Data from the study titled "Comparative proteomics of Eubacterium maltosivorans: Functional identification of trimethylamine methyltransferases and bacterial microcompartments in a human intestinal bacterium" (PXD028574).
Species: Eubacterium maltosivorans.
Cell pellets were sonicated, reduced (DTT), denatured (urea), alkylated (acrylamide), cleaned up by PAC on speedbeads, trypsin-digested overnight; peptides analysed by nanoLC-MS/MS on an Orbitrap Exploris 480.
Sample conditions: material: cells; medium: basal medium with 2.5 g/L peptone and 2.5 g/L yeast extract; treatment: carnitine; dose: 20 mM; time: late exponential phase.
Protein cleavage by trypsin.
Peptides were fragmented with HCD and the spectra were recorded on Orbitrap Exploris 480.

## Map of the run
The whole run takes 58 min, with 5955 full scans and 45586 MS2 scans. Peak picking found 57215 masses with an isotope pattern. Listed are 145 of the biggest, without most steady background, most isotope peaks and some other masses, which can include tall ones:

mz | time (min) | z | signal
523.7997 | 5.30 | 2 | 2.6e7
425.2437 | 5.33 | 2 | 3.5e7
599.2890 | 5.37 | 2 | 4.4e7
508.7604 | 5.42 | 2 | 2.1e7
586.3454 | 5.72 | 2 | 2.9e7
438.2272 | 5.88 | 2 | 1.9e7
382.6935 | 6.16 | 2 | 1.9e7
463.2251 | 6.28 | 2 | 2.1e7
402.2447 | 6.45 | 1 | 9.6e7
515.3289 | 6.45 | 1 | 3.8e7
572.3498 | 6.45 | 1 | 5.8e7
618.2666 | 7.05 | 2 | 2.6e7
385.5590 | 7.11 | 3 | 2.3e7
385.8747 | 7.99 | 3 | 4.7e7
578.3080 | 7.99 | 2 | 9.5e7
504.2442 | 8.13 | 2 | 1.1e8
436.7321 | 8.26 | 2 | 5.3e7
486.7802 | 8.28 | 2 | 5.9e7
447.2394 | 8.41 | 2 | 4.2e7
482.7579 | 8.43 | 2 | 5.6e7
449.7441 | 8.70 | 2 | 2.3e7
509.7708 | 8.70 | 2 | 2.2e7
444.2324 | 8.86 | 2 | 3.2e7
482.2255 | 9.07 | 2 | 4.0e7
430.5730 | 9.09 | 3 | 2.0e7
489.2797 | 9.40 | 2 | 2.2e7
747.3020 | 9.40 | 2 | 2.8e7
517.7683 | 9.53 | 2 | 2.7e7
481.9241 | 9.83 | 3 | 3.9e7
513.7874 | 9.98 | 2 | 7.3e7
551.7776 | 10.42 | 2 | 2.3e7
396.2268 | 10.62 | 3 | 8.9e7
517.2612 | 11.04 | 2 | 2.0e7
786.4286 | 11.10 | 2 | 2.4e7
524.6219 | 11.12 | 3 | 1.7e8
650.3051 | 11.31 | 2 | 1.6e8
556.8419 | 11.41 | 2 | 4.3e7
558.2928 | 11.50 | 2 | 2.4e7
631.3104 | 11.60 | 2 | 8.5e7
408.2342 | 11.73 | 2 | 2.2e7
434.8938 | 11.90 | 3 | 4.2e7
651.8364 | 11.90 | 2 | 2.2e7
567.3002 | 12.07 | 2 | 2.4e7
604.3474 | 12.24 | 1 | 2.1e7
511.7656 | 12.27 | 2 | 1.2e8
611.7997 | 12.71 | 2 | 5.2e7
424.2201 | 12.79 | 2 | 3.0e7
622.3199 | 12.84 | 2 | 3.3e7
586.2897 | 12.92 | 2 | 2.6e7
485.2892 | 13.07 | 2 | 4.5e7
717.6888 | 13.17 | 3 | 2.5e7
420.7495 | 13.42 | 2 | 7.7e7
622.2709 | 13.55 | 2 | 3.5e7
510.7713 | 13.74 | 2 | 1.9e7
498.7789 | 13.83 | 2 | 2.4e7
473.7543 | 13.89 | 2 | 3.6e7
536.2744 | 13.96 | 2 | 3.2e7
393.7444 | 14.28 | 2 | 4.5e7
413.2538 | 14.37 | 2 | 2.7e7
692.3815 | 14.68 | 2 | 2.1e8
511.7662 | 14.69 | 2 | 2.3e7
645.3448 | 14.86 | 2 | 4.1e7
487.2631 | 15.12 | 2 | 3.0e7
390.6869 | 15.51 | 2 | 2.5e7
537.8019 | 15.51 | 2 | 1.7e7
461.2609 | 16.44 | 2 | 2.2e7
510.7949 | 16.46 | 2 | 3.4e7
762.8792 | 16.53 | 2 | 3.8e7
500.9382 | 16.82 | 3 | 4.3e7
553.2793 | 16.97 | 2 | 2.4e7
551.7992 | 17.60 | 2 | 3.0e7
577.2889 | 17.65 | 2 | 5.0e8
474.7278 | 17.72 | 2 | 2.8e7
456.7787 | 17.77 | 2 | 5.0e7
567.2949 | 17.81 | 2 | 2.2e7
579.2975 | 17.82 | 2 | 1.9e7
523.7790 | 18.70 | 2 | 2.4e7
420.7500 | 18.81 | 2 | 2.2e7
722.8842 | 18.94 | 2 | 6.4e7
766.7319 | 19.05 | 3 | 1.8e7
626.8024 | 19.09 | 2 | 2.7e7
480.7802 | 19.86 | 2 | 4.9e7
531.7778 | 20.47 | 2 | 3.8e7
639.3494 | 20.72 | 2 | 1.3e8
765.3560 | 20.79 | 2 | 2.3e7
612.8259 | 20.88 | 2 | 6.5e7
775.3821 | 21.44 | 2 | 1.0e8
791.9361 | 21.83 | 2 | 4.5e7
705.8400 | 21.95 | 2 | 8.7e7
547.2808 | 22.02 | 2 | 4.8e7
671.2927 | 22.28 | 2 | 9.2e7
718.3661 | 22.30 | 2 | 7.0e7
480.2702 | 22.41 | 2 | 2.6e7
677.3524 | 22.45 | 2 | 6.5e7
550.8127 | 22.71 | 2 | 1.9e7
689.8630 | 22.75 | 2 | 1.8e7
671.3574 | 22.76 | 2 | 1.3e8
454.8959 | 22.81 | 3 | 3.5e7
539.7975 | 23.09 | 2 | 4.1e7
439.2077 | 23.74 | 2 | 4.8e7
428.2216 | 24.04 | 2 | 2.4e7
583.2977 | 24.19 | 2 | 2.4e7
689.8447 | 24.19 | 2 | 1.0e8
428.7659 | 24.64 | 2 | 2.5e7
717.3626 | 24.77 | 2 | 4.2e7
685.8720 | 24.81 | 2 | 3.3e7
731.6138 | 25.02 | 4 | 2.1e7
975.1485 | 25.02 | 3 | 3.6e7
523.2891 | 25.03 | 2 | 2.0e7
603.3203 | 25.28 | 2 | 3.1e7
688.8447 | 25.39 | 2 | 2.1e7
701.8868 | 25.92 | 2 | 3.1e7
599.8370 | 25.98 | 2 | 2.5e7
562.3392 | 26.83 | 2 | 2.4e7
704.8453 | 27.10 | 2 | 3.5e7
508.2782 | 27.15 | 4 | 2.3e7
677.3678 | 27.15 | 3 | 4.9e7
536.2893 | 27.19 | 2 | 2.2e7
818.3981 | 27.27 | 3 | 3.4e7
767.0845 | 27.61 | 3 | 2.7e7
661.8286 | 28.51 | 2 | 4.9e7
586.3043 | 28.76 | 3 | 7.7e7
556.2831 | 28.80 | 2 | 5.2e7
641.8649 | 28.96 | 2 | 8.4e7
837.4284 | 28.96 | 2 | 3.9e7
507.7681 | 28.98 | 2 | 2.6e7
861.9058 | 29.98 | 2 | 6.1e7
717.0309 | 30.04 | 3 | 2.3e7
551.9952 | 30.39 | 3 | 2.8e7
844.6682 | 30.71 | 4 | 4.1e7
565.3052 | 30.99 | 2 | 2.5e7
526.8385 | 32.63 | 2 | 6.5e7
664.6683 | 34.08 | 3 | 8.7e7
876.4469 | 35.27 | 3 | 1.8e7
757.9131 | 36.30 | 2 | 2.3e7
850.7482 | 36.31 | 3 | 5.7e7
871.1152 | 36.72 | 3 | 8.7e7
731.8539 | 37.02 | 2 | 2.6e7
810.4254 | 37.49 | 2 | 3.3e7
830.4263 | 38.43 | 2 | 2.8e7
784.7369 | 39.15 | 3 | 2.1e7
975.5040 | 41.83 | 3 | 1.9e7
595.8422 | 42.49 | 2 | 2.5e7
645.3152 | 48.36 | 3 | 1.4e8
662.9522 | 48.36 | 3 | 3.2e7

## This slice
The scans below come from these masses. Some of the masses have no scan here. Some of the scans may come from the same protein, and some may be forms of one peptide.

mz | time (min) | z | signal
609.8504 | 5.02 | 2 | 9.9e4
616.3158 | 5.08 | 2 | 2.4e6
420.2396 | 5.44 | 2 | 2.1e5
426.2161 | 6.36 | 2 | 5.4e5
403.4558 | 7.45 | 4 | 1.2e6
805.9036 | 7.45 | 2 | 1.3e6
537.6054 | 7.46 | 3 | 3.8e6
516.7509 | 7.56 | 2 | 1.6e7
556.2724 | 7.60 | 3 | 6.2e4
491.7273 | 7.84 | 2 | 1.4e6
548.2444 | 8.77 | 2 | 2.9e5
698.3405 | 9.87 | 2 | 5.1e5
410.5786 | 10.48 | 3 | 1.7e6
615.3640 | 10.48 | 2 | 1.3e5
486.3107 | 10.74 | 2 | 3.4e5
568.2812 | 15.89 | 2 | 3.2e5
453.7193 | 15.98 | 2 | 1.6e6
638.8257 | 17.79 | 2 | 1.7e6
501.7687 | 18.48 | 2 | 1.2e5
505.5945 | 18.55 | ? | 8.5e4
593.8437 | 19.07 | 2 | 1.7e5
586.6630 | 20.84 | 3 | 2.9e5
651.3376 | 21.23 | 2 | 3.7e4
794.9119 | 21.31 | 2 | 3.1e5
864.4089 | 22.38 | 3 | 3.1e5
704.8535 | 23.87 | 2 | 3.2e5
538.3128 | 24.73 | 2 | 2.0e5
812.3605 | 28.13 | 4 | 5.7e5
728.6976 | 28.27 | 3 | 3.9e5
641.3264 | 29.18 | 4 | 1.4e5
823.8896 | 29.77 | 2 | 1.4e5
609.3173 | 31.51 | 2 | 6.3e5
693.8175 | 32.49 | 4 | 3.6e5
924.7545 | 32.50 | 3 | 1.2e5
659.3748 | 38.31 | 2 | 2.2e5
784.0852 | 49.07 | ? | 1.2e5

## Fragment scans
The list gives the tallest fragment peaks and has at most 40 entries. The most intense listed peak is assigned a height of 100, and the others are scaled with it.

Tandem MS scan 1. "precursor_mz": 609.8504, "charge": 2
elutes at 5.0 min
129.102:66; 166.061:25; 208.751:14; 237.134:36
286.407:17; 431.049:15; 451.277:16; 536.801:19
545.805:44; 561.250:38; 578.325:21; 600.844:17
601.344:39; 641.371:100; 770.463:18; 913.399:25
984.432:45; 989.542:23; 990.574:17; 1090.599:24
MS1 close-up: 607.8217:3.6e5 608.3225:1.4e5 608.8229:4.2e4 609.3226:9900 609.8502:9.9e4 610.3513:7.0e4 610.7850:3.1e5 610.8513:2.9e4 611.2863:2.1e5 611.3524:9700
Annotated peaks: 641.37 [y6] | 989.54 [y9 +GYK] | 1090.60 [y10 +T] | 545.81 [y10^2] | 578.33 [b5] | 536.80 [y10-18^2] | 600.84 [parent-18^2] | 601.34 [parent-17^2]
Shortlist:
1. KTGYKPNAIAR [90%]
Protein: LacI family transcriptional regulator (CPZ25_001705, A0A4V1GLK2)

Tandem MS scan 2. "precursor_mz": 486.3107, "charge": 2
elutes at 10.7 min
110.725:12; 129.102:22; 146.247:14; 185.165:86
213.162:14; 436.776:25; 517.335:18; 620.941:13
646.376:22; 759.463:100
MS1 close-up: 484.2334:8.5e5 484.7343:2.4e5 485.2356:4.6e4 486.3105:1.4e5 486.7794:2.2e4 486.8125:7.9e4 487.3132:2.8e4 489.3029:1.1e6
Annotated peaks: 517.34 [y4] | 646.38 [y5 +E] | 759.46 [y6 +L] | 436.78 [y7^2 +I] | 213.16 [b2 +VI] | 129.10 [y1-18] | 185.17 [a2]
Shortlist:
1. VILEKEIK [99%]
Protein: 4-hydroxy-3-methylbut-2-enyl diphosphate reductase (ispH, A0A2A5TA71)

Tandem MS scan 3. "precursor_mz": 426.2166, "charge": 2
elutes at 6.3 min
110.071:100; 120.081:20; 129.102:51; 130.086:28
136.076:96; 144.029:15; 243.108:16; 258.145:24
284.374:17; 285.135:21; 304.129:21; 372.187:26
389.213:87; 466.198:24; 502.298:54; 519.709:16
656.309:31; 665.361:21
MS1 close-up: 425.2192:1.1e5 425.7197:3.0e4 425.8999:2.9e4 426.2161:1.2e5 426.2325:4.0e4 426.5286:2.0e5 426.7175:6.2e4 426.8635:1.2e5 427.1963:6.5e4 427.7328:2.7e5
Annotated peaks: 389.21 [y3 +NQK] | 502.30 [y4 +I] | 665.36 [y5 +Y] | 129.10 [y1-18] | 130.09 [y1-17] | 258.15 [y2-17] | 372.19 [y3-17] | 243.11 [int NQ] | 136.08 [immonium Y]
Shortlist:
1. EGYINQK [98%]
Protein: LacI family transcriptional regulator (CPZ25_001705, A0A4V1GLK2)

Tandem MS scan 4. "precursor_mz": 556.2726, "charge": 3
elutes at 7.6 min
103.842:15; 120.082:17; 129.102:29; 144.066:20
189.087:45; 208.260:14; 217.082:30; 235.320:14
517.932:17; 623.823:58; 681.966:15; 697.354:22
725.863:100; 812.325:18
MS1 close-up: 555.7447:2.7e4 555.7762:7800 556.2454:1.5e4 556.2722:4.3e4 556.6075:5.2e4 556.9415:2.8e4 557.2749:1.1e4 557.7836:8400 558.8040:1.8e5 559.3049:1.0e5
Annotated peaks: 623.82 [y11^2] | 697.35 [y12^2 +F] | 725.86 [y13^2 +G] | 517.93 [y14^3 +T] | 217.08 [b2 +DT] | 189.09 [a2] | 120.08 [immonium F]
Shortlist:
1. DTGFTDQAKGEVKDR [60%]
Protein: CsbD family protein (CPZ25_002860, A0A4P9C4G3), if the peptide is right

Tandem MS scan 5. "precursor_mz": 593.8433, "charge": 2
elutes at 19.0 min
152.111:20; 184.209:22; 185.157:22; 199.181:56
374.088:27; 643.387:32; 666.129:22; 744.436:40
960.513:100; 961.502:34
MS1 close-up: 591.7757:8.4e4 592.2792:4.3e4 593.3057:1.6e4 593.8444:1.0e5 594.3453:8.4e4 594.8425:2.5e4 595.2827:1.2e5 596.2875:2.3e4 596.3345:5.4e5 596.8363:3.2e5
Annotated peaks: 643.39 [y7] | 744.44 [y8 +T] | 960.51 [y10 +SE] | 199.18 [a2]
Shortlist:
1. ILSETGVAAGIR [90%]
Protein: Alanine--tRNA ligase (alaS, A0A4P9C9H6)

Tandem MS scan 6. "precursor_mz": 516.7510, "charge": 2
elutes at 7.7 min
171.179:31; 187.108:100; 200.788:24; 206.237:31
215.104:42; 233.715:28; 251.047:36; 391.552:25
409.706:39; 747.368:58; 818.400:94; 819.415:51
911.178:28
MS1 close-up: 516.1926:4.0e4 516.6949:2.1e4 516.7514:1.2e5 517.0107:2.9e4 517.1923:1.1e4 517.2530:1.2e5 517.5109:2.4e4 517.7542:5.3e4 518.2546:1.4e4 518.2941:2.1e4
Annotated peaks: 747.37 [y6] | 818.40 [y7 +A] | 409.71 [y7^2] | 215.10 [b2 +DV] | 187.11 [a2]
Shortlist:
1. DVADDVKDR [90%]
Protein: CsbD family protein (CPZ25_002860, A0A4P9C4G3)

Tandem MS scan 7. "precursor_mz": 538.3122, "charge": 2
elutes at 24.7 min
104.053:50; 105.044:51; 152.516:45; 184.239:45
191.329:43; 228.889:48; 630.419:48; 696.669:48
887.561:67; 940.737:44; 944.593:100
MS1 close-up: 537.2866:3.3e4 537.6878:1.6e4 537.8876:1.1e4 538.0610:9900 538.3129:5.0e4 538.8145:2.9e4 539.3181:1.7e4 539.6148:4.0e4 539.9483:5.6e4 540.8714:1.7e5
Annotated peaks: 630.42 [y6] | 887.56 [y9 +SGI] | 944.59 [y10 +G] | 104.05 [immonium M]
Shortlist:
1. MGSGIVLLGTK [90%]
Protein: Alanine--tRNA ligase (alaS, A0A4P9C9H6)

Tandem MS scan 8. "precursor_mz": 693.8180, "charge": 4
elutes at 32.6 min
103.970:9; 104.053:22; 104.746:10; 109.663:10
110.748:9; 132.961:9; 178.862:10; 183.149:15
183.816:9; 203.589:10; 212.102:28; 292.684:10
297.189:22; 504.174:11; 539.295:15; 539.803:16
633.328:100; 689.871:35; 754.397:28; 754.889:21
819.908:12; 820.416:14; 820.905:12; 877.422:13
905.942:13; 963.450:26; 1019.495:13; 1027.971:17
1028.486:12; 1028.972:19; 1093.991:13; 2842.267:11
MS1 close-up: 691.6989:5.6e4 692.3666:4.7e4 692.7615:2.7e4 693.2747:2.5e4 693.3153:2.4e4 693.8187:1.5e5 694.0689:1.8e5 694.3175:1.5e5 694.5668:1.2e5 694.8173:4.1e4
Annotated peaks: 292.68 [y5^2] | 539.30 [y10^2] | 633.33 [y12^2 +GM] | 689.87 [y13^2 +I] | 754.40 [y14^2 +E] | 819.91 [y15^2 +M] | 877.42 [y16^2 +D] | 905.94 [y17^2 +G] | 963.45 [y18^2 +D] | 1027.97 [y19^2 +E] | 212.10 [b3 +GGP] | 104.05 [immonium M] | 820.42 [y15^2 13C]
Shortlist:
1. GGPIFDMEDGDMEIGMGIHGEPGVRR [90%]
Protein: Dihydroxyacetone kinase subunit DhaK (CPZ25_014550, A0A4P9CD33)

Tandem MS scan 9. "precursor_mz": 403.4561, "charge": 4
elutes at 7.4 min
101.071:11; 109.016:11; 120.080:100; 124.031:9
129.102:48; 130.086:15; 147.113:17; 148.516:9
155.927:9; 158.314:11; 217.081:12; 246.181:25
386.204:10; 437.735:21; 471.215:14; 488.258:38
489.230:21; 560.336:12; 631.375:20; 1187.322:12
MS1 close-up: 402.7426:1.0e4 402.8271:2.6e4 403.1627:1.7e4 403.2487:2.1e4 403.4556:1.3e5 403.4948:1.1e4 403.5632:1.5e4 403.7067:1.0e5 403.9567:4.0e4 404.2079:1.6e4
Annotated peaks: 147.11 [y1 +K] | 246.18 [y2 +V] | 560.34 [y5 +KGE] | 631.38 [y6 +A] | 437.74 [y8^2 +DQ] | 488.26 [y9^2 +T] | 489.23 [b5] | 129.10 [y1-18] | 130.09 [y1-17] | 471.22 [b5-18] | 217.08 [int DT] | 386.20 [int AKGE] | 101.07 [immonium Q] | 120.08 [immonium F]
Shortlist:
1. SKDTGFTDQAKGEVK [99%]
Protein: CsbD family protein (CPZ25_002860, A0A4P9C4G3)

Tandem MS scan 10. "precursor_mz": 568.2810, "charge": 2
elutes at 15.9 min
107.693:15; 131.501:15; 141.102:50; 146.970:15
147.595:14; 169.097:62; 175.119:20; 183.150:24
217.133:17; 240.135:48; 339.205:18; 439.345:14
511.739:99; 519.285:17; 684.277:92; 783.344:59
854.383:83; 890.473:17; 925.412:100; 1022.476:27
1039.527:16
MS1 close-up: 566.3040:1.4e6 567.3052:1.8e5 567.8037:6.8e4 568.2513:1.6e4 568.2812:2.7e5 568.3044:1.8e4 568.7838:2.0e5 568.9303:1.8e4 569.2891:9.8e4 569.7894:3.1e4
Annotated peaks: 175.12 [y1 +R] | 684.28 [y5] | 783.34 [y6 +V] | 854.38 [y7 +A] | 925.41 [y8 +A] | 1022.48 [y9 +P] | 511.74 [y9^2] | 183.15 [a2] | 141.10 [int PA-28] | 169.10 [int PA] | 240.14 [int PAA] | 339.21 [int PAAV]
Shortlist:
1. IPAAVGDYC(+71.04)R [70%]
Protein: Glutamine synthetase (CPZ25_011200, A0A4P9CAY2), if the peptide is right

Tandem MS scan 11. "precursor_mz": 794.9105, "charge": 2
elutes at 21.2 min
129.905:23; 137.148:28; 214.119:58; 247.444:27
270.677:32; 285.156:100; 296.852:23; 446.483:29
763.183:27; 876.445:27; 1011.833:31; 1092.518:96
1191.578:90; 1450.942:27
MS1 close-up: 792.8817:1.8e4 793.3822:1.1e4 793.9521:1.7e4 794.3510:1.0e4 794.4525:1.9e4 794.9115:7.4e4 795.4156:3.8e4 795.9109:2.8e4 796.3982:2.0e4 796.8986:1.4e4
Annotated peaks: 876.45 [y9] | 1092.52 [y11 +TD] | 1191.58 [y12 +V] | 214.12 [b2 +VN] | 285.16 [b3 +A]
Shortlist:
1. VNAIVTDLNDGSGSVK [90%]
Protein: 4-hydroxy-3-methylbut-2-enyl diphosphate reductase (ispH, A0A2A5TA71)

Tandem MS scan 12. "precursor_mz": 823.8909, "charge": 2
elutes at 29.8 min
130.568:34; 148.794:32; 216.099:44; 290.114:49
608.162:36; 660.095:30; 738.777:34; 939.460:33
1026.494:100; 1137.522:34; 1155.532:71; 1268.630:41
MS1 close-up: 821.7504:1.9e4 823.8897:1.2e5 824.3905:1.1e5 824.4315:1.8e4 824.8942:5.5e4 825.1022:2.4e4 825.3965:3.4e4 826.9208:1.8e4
Annotated peaks: 939.46 [y8] | 1026.49 [y9 +S] | 1155.53 [y10 +E] | 1268.63 [y11 +L] | 1137.52 [y10-18] | 290.11 [b3-18] | 216.10 [int SGA]
Shortlist:
1. YSGALESADNIMTFK [90%]
Protein: Glutamine synthetase (CPZ25_011200, A0A4P9CAY2)

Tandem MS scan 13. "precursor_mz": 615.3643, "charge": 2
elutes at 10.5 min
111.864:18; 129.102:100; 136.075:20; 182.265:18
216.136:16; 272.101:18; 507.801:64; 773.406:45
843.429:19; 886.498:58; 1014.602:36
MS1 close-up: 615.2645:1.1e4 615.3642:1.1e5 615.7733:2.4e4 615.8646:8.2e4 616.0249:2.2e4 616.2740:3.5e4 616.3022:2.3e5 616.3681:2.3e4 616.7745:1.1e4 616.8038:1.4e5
Annotated peaks: 773.41 [y6] | 886.50 [y7 +L] | 1014.60 [y8 +K] | 507.80 [y8^2] | 216.14 [b2 +SK]
Shortlist:
1. SKKLEEINLR [90%]
Protein: (2Fe-2S) ferredoxin domain-containing protein (CPZ25_017165, A0A4P9CBI5)

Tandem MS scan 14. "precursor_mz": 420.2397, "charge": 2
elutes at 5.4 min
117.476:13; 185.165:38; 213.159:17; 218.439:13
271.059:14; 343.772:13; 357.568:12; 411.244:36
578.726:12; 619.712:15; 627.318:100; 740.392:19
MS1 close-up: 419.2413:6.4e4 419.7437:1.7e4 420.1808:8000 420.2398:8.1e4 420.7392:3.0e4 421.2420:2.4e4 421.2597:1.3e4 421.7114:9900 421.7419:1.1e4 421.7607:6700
Annotated peaks: 411.24 [y3 +HVR] | 627.32 [y5 +TD] | 740.39 [y6 +I] | 213.16 [b2 +VI] | 185.17 [a2]
Shortlist:
1. VITDHVR [95%]
Protein: Alanine--tRNA ligase (alaS, A0A4P9C9H6)

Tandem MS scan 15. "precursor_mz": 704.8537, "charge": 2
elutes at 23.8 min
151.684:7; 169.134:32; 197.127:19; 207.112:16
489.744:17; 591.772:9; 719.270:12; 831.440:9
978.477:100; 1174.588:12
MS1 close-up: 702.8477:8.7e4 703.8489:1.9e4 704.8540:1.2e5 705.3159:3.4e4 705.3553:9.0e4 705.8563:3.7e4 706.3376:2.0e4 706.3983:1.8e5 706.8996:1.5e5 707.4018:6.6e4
Annotated peaks: 978.48 [y8] | 489.74 [y8^2] | 1174.59 [y10 +PV] | 207.11 [a2] | 169.13 [int PV-28] | 197.13 [int PV]
Shortlist:
1. YAPVPDDYEVIK [60%]
Protein: Molybdopterin molybdenumtransferase (CPZ25_000540, A0A4P9C5L7), if the peptide is right

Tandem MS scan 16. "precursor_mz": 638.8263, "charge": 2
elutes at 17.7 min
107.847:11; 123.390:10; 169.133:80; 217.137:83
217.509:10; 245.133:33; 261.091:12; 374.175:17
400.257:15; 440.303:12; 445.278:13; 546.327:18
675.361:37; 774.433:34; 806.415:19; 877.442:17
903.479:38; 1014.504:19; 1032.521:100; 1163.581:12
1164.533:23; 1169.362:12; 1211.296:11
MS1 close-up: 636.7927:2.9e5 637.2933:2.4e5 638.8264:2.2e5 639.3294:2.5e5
Annotated peaks: 445.28 [y4] | 546.33 [y5 +T] | 675.36 [y6 +E] | 774.43 [y7 +V] | 903.48 [y8 +E] | 1032.52 [y9 +E] | 245.13 [b2 +LM] | 374.18 [b3 +E] | 1014.50 [y9-18] | 217.14 [a2] | 261.09 [int ME]
Shortlist:
1. LMEEVETQGLK [99%]
Protein: (2Fe-2S) ferredoxin domain-containing protein (CPZ25_017165, A0A4P9CBI5)

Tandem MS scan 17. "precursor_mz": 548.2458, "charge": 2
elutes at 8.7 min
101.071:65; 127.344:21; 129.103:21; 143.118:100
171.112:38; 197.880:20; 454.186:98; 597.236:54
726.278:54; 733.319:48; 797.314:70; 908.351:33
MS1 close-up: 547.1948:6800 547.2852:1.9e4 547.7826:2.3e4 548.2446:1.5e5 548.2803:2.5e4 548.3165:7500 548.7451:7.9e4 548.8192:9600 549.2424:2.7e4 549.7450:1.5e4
Annotated peaks: 597.24 [y5] | 726.28 [y6 +E] | 797.31 [y7 +A] | 171.11 [b2 +GL] | 129.10 [y1-18] | 733.32 [y7-64] | 908.35 [y8-17] | 454.19 [y8-18^2] | 143.12 [a2] | 101.07 [immonium Q]
Shortlist:
1. GLQAEGMM(+15.99)DK [50%]
2. GLQAEGM(+15.99)MDK [40%]
The site of the modification is ambiguous.
Protein: CsbD family protein (CPZ25_002860, A0A4P9C4G3)

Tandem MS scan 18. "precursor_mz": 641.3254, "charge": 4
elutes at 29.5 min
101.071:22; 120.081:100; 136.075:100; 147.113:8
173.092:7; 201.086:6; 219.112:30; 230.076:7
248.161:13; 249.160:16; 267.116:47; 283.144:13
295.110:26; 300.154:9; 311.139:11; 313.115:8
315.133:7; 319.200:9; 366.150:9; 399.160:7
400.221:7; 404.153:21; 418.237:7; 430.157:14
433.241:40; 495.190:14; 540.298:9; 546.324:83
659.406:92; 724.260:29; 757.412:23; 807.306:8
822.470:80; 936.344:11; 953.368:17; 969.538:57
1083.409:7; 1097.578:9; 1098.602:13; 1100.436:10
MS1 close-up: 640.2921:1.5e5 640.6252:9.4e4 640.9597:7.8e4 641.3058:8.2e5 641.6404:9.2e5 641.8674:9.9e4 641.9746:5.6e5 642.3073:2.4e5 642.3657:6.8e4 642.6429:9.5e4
Annotated peaks: -
Shortlist: not identified
A peptide near this m/z would explain some peaks: YMAENDTQFYIINATK (3+), giving 147.11 [y1] | 248.16 [y2] | 295.11 [b2] | 319.20 [y3] | 366.15 [b3] | 433.24 [y4] | 495.19 [b4] | 546.32 [y5] | 659.41 [y6] | 724.26 [b6] | 822.47 [y7] | 953.37 [b8] | 969.54 [y8] | 1100.44 [b9]

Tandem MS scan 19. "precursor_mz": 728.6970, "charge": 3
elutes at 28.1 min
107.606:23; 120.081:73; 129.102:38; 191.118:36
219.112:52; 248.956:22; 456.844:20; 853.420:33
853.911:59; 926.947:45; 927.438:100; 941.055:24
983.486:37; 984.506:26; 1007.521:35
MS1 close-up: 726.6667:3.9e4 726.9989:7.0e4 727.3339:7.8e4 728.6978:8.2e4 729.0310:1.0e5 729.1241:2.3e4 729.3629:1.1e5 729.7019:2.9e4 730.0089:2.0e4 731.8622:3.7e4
Annotated peaks: 1007.52 [y8] | 853.42 [y13^2] | 926.95 [y14^2 +F] | 983.49 [y15^2 +I] | 219.11 [b2 +FA] | 191.12 [a2] | 120.08 [immonium F]
Shortlist:
1. FAIFYDEYKEGYINQKR [90%]
Protein: LacI family transcriptional regulator (CPZ25_001705, A0A4V1GLK2)

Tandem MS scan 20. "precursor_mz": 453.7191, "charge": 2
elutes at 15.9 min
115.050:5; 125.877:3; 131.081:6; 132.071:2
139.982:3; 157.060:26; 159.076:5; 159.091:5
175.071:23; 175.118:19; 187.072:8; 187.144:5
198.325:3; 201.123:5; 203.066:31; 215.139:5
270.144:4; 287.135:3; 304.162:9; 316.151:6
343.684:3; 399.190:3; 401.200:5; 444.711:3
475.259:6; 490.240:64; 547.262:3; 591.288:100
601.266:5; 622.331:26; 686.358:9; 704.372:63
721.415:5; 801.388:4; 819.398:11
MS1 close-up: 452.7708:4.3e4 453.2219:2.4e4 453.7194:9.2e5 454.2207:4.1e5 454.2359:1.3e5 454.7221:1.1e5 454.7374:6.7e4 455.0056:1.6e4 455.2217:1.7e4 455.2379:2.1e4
Annotated peaks: 175.12 [y1 +R] | 304.16 [y2 +E] | 490.24 [y3 +W] | 591.29 [y4 +T] | 704.37 [y5 +L] | 819.40 [y6 +D] | 203.07 [b2 +SD] | 316.15 [b3 +L] | 287.14 [y2-17] | 686.36 [y5-18] | 343.68 [y5-18^2] | 801.39 [y6-18] | 401.20 [y6-18^2] | 399.19 [b4-18] | 175.07 [a2] | 444.71 [parent-18^2] | 187.14 [int LT-28] | 215.14 [int LT] | 159.09 [immonium W]
Shortlist:
1. SDLTWER [99%]
Protein: 4-hydroxy-3-methylbut-2-enyl diphosphate reductase (ispH, A0A2A5TA71)

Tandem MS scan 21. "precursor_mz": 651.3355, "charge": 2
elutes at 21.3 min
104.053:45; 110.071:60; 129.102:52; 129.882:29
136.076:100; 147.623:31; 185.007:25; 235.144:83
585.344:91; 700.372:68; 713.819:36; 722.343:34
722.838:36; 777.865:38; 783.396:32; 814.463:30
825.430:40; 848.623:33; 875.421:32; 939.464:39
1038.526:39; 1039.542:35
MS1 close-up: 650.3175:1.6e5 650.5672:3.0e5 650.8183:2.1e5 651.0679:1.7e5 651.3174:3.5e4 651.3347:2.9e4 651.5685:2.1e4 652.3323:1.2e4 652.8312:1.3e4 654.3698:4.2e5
Annotated peaks: -
Shortlist: unidentified

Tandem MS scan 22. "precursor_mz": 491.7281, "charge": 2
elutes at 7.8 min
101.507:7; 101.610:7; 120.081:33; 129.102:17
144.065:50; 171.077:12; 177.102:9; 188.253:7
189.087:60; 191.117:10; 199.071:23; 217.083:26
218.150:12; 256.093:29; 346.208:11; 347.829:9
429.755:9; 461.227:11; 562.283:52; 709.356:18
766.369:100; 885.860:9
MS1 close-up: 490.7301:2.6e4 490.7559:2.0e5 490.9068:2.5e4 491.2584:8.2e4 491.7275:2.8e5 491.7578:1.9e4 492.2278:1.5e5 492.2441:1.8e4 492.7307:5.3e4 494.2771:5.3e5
Annotated peaks: 218.15 [y2 +AK] | 346.21 [y3 +Q] | 461.23 [y4 +D] | 562.28 [y5 +T] | 709.36 [y6 +F] | 766.37 [y7 +G] | 217.08 [b2 +DT] | 129.10 [y1-18] | 199.07 [b2-18] | 256.09 [b3-18] | 189.09 [a2] | 120.08 [immonium F]
Shortlist:
1. DTGFTDQAK [99%]
Protein: CsbD family protein (CPZ25_002860, A0A4P9C4G3)

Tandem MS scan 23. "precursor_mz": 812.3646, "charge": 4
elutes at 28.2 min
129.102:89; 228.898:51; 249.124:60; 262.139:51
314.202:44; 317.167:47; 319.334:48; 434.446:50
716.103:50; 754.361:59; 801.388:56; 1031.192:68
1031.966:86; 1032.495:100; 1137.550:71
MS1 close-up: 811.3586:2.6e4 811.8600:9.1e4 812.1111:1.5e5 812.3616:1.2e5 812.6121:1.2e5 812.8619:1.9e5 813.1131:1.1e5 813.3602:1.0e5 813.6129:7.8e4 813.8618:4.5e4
Annotated peaks: -
Shortlist: no reliable match

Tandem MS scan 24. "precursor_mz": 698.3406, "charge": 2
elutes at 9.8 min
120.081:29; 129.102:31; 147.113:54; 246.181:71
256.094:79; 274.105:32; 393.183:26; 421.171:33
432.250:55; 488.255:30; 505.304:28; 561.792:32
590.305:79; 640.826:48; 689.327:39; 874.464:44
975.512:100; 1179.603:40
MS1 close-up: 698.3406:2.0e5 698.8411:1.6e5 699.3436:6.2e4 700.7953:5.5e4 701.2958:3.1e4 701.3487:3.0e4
Compared with scan 9, this peptide measures about 215.13 Da lighter. Recurring here: scan 9's y1, y2 and y9^2. Shifted by that mass: that scan's b5 to 274.11 (b3 here).
Annotated peaks: 147.11 [y1 +K] | 246.18 [y2 +V] | 432.25 [y4 +GE] | 874.46 [y8] | 975.51 [y9 +T] | 488.26 [y9^2] | 561.79 [y10^2 +F] | 1179.60 [y11 +G] | 590.31 [y11^2] | 640.83 [y12^2 +T] | 274.11 [b3 +DTG] | 421.17 [b4 +F] | 129.10 [y1-18] | 256.09 [b3-18] | 689.33 [parent-18^2] | 120.08 [immonium F]
Shortlist:
1. DTGFTDQAKGEVK [99%]
Protein: CsbD family protein (CPZ25_002860, A0A4P9C4G3)

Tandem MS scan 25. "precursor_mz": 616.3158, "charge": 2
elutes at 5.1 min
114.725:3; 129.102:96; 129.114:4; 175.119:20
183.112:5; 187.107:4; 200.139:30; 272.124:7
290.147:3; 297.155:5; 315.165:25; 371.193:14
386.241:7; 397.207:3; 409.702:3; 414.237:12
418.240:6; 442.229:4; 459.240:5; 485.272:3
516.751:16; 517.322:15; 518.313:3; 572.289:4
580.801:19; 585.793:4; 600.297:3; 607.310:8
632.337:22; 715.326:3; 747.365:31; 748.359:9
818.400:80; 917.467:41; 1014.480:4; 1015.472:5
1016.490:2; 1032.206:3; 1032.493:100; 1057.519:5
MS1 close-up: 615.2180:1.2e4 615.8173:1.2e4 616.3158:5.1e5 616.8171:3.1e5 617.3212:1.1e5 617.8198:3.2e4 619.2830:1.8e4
Compared with scan 6, this peptide measures about 199.13 Da heavier. The peaks in common include that scan's y6, y7 and y7^2. Moved by the same mass: that scan's b2 to 414.24 (b4 here).
Annotated peaks: 175.12 [y1 +R] | 290.15 [y2 +D] | 418.24 [y3 +K] | 632.34 [y5 +DV] | 747.37 [y6 +D] | 818.40 [y7 +A] | 409.70 [y7^2] | 917.47 [y8 +V] | 459.24 [y8^2] | 1032.49 [y9 +D] | 516.75 [y9^2] | 580.80 [y10^2 +K] | 200.14 [b2 +AK] | 315.17 [b3 +D] | 414.24 [b4 +V] | 485.27 [b5 +A] | 600.30 [b6 +D] | 715.33 [b7 +D] | 1057.52 [b10 +VKD] | 1014.48 [y9-18] | 1015.47 [y9-17] | 572.29 [y10-17^2] | 183.11 [b2-17] | 297.16 [b3-18] | 397.21 [b4-17] | 386.24 [a4] | 607.31 [parent-18^2] | 129.11 [immonium R]
Shortlist:
1. AKDVADDVKDR [99%]
Protein: CsbD family protein (CPZ25_002860, A0A4P9C4G3)

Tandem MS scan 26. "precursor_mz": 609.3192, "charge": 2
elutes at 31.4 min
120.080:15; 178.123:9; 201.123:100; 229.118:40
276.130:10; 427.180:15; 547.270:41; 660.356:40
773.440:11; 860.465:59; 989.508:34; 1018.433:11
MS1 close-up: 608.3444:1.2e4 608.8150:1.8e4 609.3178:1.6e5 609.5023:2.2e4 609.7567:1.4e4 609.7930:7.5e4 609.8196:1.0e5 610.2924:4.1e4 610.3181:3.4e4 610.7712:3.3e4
Annotated peaks: 547.27 [y5] | 660.36 [y6 +I] | 773.44 [y7 +L] | 860.47 [y8 +S] | 989.51 [y9 +E] | 229.12 [b2 +DL] | 427.18 [b4-18] | 201.12 [a2]
Shortlist:
1. DLESLIGEDVK [99%]
Protein: 4-hydroxy-3-methylbut-2-enyl diphosphate reductase (ispH, A0A2A5TA71)

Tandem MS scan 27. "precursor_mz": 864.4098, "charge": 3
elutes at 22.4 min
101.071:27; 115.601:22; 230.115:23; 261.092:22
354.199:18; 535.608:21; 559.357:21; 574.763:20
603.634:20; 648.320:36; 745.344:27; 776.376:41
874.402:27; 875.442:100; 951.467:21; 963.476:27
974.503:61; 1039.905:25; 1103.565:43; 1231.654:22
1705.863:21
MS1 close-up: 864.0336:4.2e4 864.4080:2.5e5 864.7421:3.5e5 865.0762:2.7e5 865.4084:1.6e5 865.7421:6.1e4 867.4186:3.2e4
Annotated peaks: 648.32 [y6] | 776.38 [y7 +Q] | 875.44 [y8 +V] | 974.50 [y9 +V] | 1103.57 [y10 +E] | 261.09 [b2 +ME] | 745.34 [b6] | 874.40 [b7 +E] | 230.12 [int QT] | 101.07 [immonium Q]
Shortlist:
1. MEENKLEQEQTQEVVQETEAAK [90%]
Protein: 4-hydroxy-3-methylbut-2-enyl diphosphate reductase (ispH, A0A2A5TA71)

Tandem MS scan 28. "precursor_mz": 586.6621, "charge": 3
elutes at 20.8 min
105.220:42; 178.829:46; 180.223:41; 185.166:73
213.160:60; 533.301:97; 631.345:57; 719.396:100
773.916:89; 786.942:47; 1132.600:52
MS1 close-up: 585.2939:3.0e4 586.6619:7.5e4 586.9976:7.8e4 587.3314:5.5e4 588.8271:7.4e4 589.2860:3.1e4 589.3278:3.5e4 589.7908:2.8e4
Annotated peaks: 533.30 [y5] | 719.40 [y7 +SV] | 1132.60 [y11] | 213.16 [b2 +IV] | 185.17 [a2]
Shortlist:
1. IVDVAKEANVSVATVSR [90%]
Protein: LacI family transcriptional regulator (CPZ25_001705, A0A4V1GLK2)

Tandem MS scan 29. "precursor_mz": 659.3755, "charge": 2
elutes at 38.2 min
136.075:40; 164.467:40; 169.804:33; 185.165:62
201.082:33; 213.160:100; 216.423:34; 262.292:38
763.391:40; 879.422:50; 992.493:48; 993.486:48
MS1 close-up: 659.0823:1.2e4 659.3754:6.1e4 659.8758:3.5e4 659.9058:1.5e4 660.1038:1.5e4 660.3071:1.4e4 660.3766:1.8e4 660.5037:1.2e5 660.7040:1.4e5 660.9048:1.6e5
Annotated peaks: 879.42 [y8] | 992.49 [y9 +I] | 213.16 [b2 +VL] | 185.17 [a2]
Shortlist:
1. VLIIDDFLANGK [90%]
Protein: Xanthine phosphoribosyltransferase (xpt, A0A4P9CBF6)

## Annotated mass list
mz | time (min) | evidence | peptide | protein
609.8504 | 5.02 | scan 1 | KTGYKPNAIAR | LacI family transcriptional regulator (A0A4V1GLK2)
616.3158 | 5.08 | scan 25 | AKDVADDVKDR | CsbD family protein (A0A4P9C4G3)
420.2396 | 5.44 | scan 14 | VITDHVR | alaS
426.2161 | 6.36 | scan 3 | EGYINQK | LacI family transcriptional regulator (A0A4V1GLK2)
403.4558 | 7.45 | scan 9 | SKDTGFTDQAKGEVK | CsbD family protein (A0A4P9C4G3)
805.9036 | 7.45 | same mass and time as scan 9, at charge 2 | SKDTGFTDQAKGEVK | CsbD family protein (A0A4P9C4G3)
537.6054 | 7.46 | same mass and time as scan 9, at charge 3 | SKDTGFTDQAKGEVK | CsbD family protein (A0A4P9C4G3)
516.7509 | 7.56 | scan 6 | DVADDVKDR | CsbD family protein (A0A4P9C4G3)
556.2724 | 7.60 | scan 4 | DTGFTDQAKGEVKDR (uncertain) | CsbD family protein (A0A4P9C4G3), if the peptide is right
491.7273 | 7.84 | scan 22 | DTGFTDQAK | CsbD family protein (A0A4P9C4G3)
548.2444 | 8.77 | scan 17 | GLQAEGMM(+15.99)DK (site uncertain) | CsbD family protein (A0A4P9C4G3)
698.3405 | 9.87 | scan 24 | DTGFTDQAKGEVK | CsbD family protein (A0A4P9C4G3)
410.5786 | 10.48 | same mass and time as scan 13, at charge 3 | SKKLEEINLR | (2Fe-2S) ferredoxin domain-containing protein (A0A4P9CBI5)
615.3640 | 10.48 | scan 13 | SKKLEEINLR | (2Fe-2S) ferredoxin domain-containing protein (A0A4P9CBI5)
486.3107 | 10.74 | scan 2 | VILEKEIK | ispH
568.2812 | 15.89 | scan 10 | IPAAVGDYC(+71.04)R (uncertain) | Glutamine synthetase (A0A4P9CAY2), if the peptide is right
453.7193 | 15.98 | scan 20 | SDLTWER | ispH
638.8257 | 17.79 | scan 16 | LMEEVETQGLK | (2Fe-2S) ferredoxin domain-containing protein (A0A4P9CBI5)
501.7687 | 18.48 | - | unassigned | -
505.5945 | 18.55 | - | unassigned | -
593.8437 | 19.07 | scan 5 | ILSETGVAAGIR | alaS
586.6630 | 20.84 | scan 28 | IVDVAKEANVSVATVSR | LacI family transcriptional regulator (A0A4V1GLK2)
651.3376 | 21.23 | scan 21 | unassigned | -
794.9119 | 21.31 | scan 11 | VNAIVTDLNDGSGSVK | ispH
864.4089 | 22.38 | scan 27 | MEENKLEQEQTQEVVQETEAAK | ispH
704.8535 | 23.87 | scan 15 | YAPVPDDYEVIK (uncertain) | Molybdopterin molybdenumtransferase (A0A4P9C5L7), if the peptide is right
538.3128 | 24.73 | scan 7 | MGSGIVLLGTK | alaS
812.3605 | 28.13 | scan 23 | unassigned | -
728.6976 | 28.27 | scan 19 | FAIFYDEYKEGYINQKR | LacI family transcriptional regulator (A0A4V1GLK2)
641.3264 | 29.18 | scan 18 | unassigned | -
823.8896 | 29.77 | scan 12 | YSGALESADNIMTFK | Glutamine synthetase (A0A4P9CAY2)
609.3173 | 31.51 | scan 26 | DLESLIGEDVK | ispH
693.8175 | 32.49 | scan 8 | GGPIFDMEDGDMEIGMGIHGEPGVRR | Dihydroxyacetone kinase subunit DhaK (A0A4P9CD33)
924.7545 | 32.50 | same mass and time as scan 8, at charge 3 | GGPIFDMEDGDMEIGMGIHGEPGVRR | Dihydroxyacetone kinase subunit DhaK (A0A4P9CD33)
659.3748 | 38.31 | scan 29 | VLIIDDFLANGK | xpt
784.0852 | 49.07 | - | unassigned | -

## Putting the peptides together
- Scans 1, 3, 19 and 28: 4 peptides of LacI family transcriptional regulator (CPZ25_001705, A0A4V1GLK2). These scans cover residues 5-21, 43-53 and 180-196 of its 337 residues.
- Scans 2, 11, 20, 26 and 27: 5 peptides of 4-hydroxy-3-methylbut-2-enyl diphosphate reductase (ispH, A0A2A5TA71). These scans cover residues 275-296, 374-389, 449-459, 478-485 and 534-540 of its 730 residues.
- Scans 5, 7 and 14: 3 peptides of Alanine--tRNA ligase (alaS, A0A4P9C9H6). These scans cover residues 275-281, 684-695 and 799-809 of its 879 residues.
- Scans 6, 9, 17, 22, 24 and 25: 6 peptides of CsbD family protein (CPZ25_002860, A0A4P9C4G3). These scans cover residues 2-16, 27-36 and 52-62 of its 65 residues. Scan 4 may belong here too.
- Scans 13 and 16: 2 peptides of (2Fe-2S) ferredoxin domain-containing protein (CPZ25_017165, A0A4P9CBI5). These scans cover residues 13-22 and 50-60 of its 132 residues.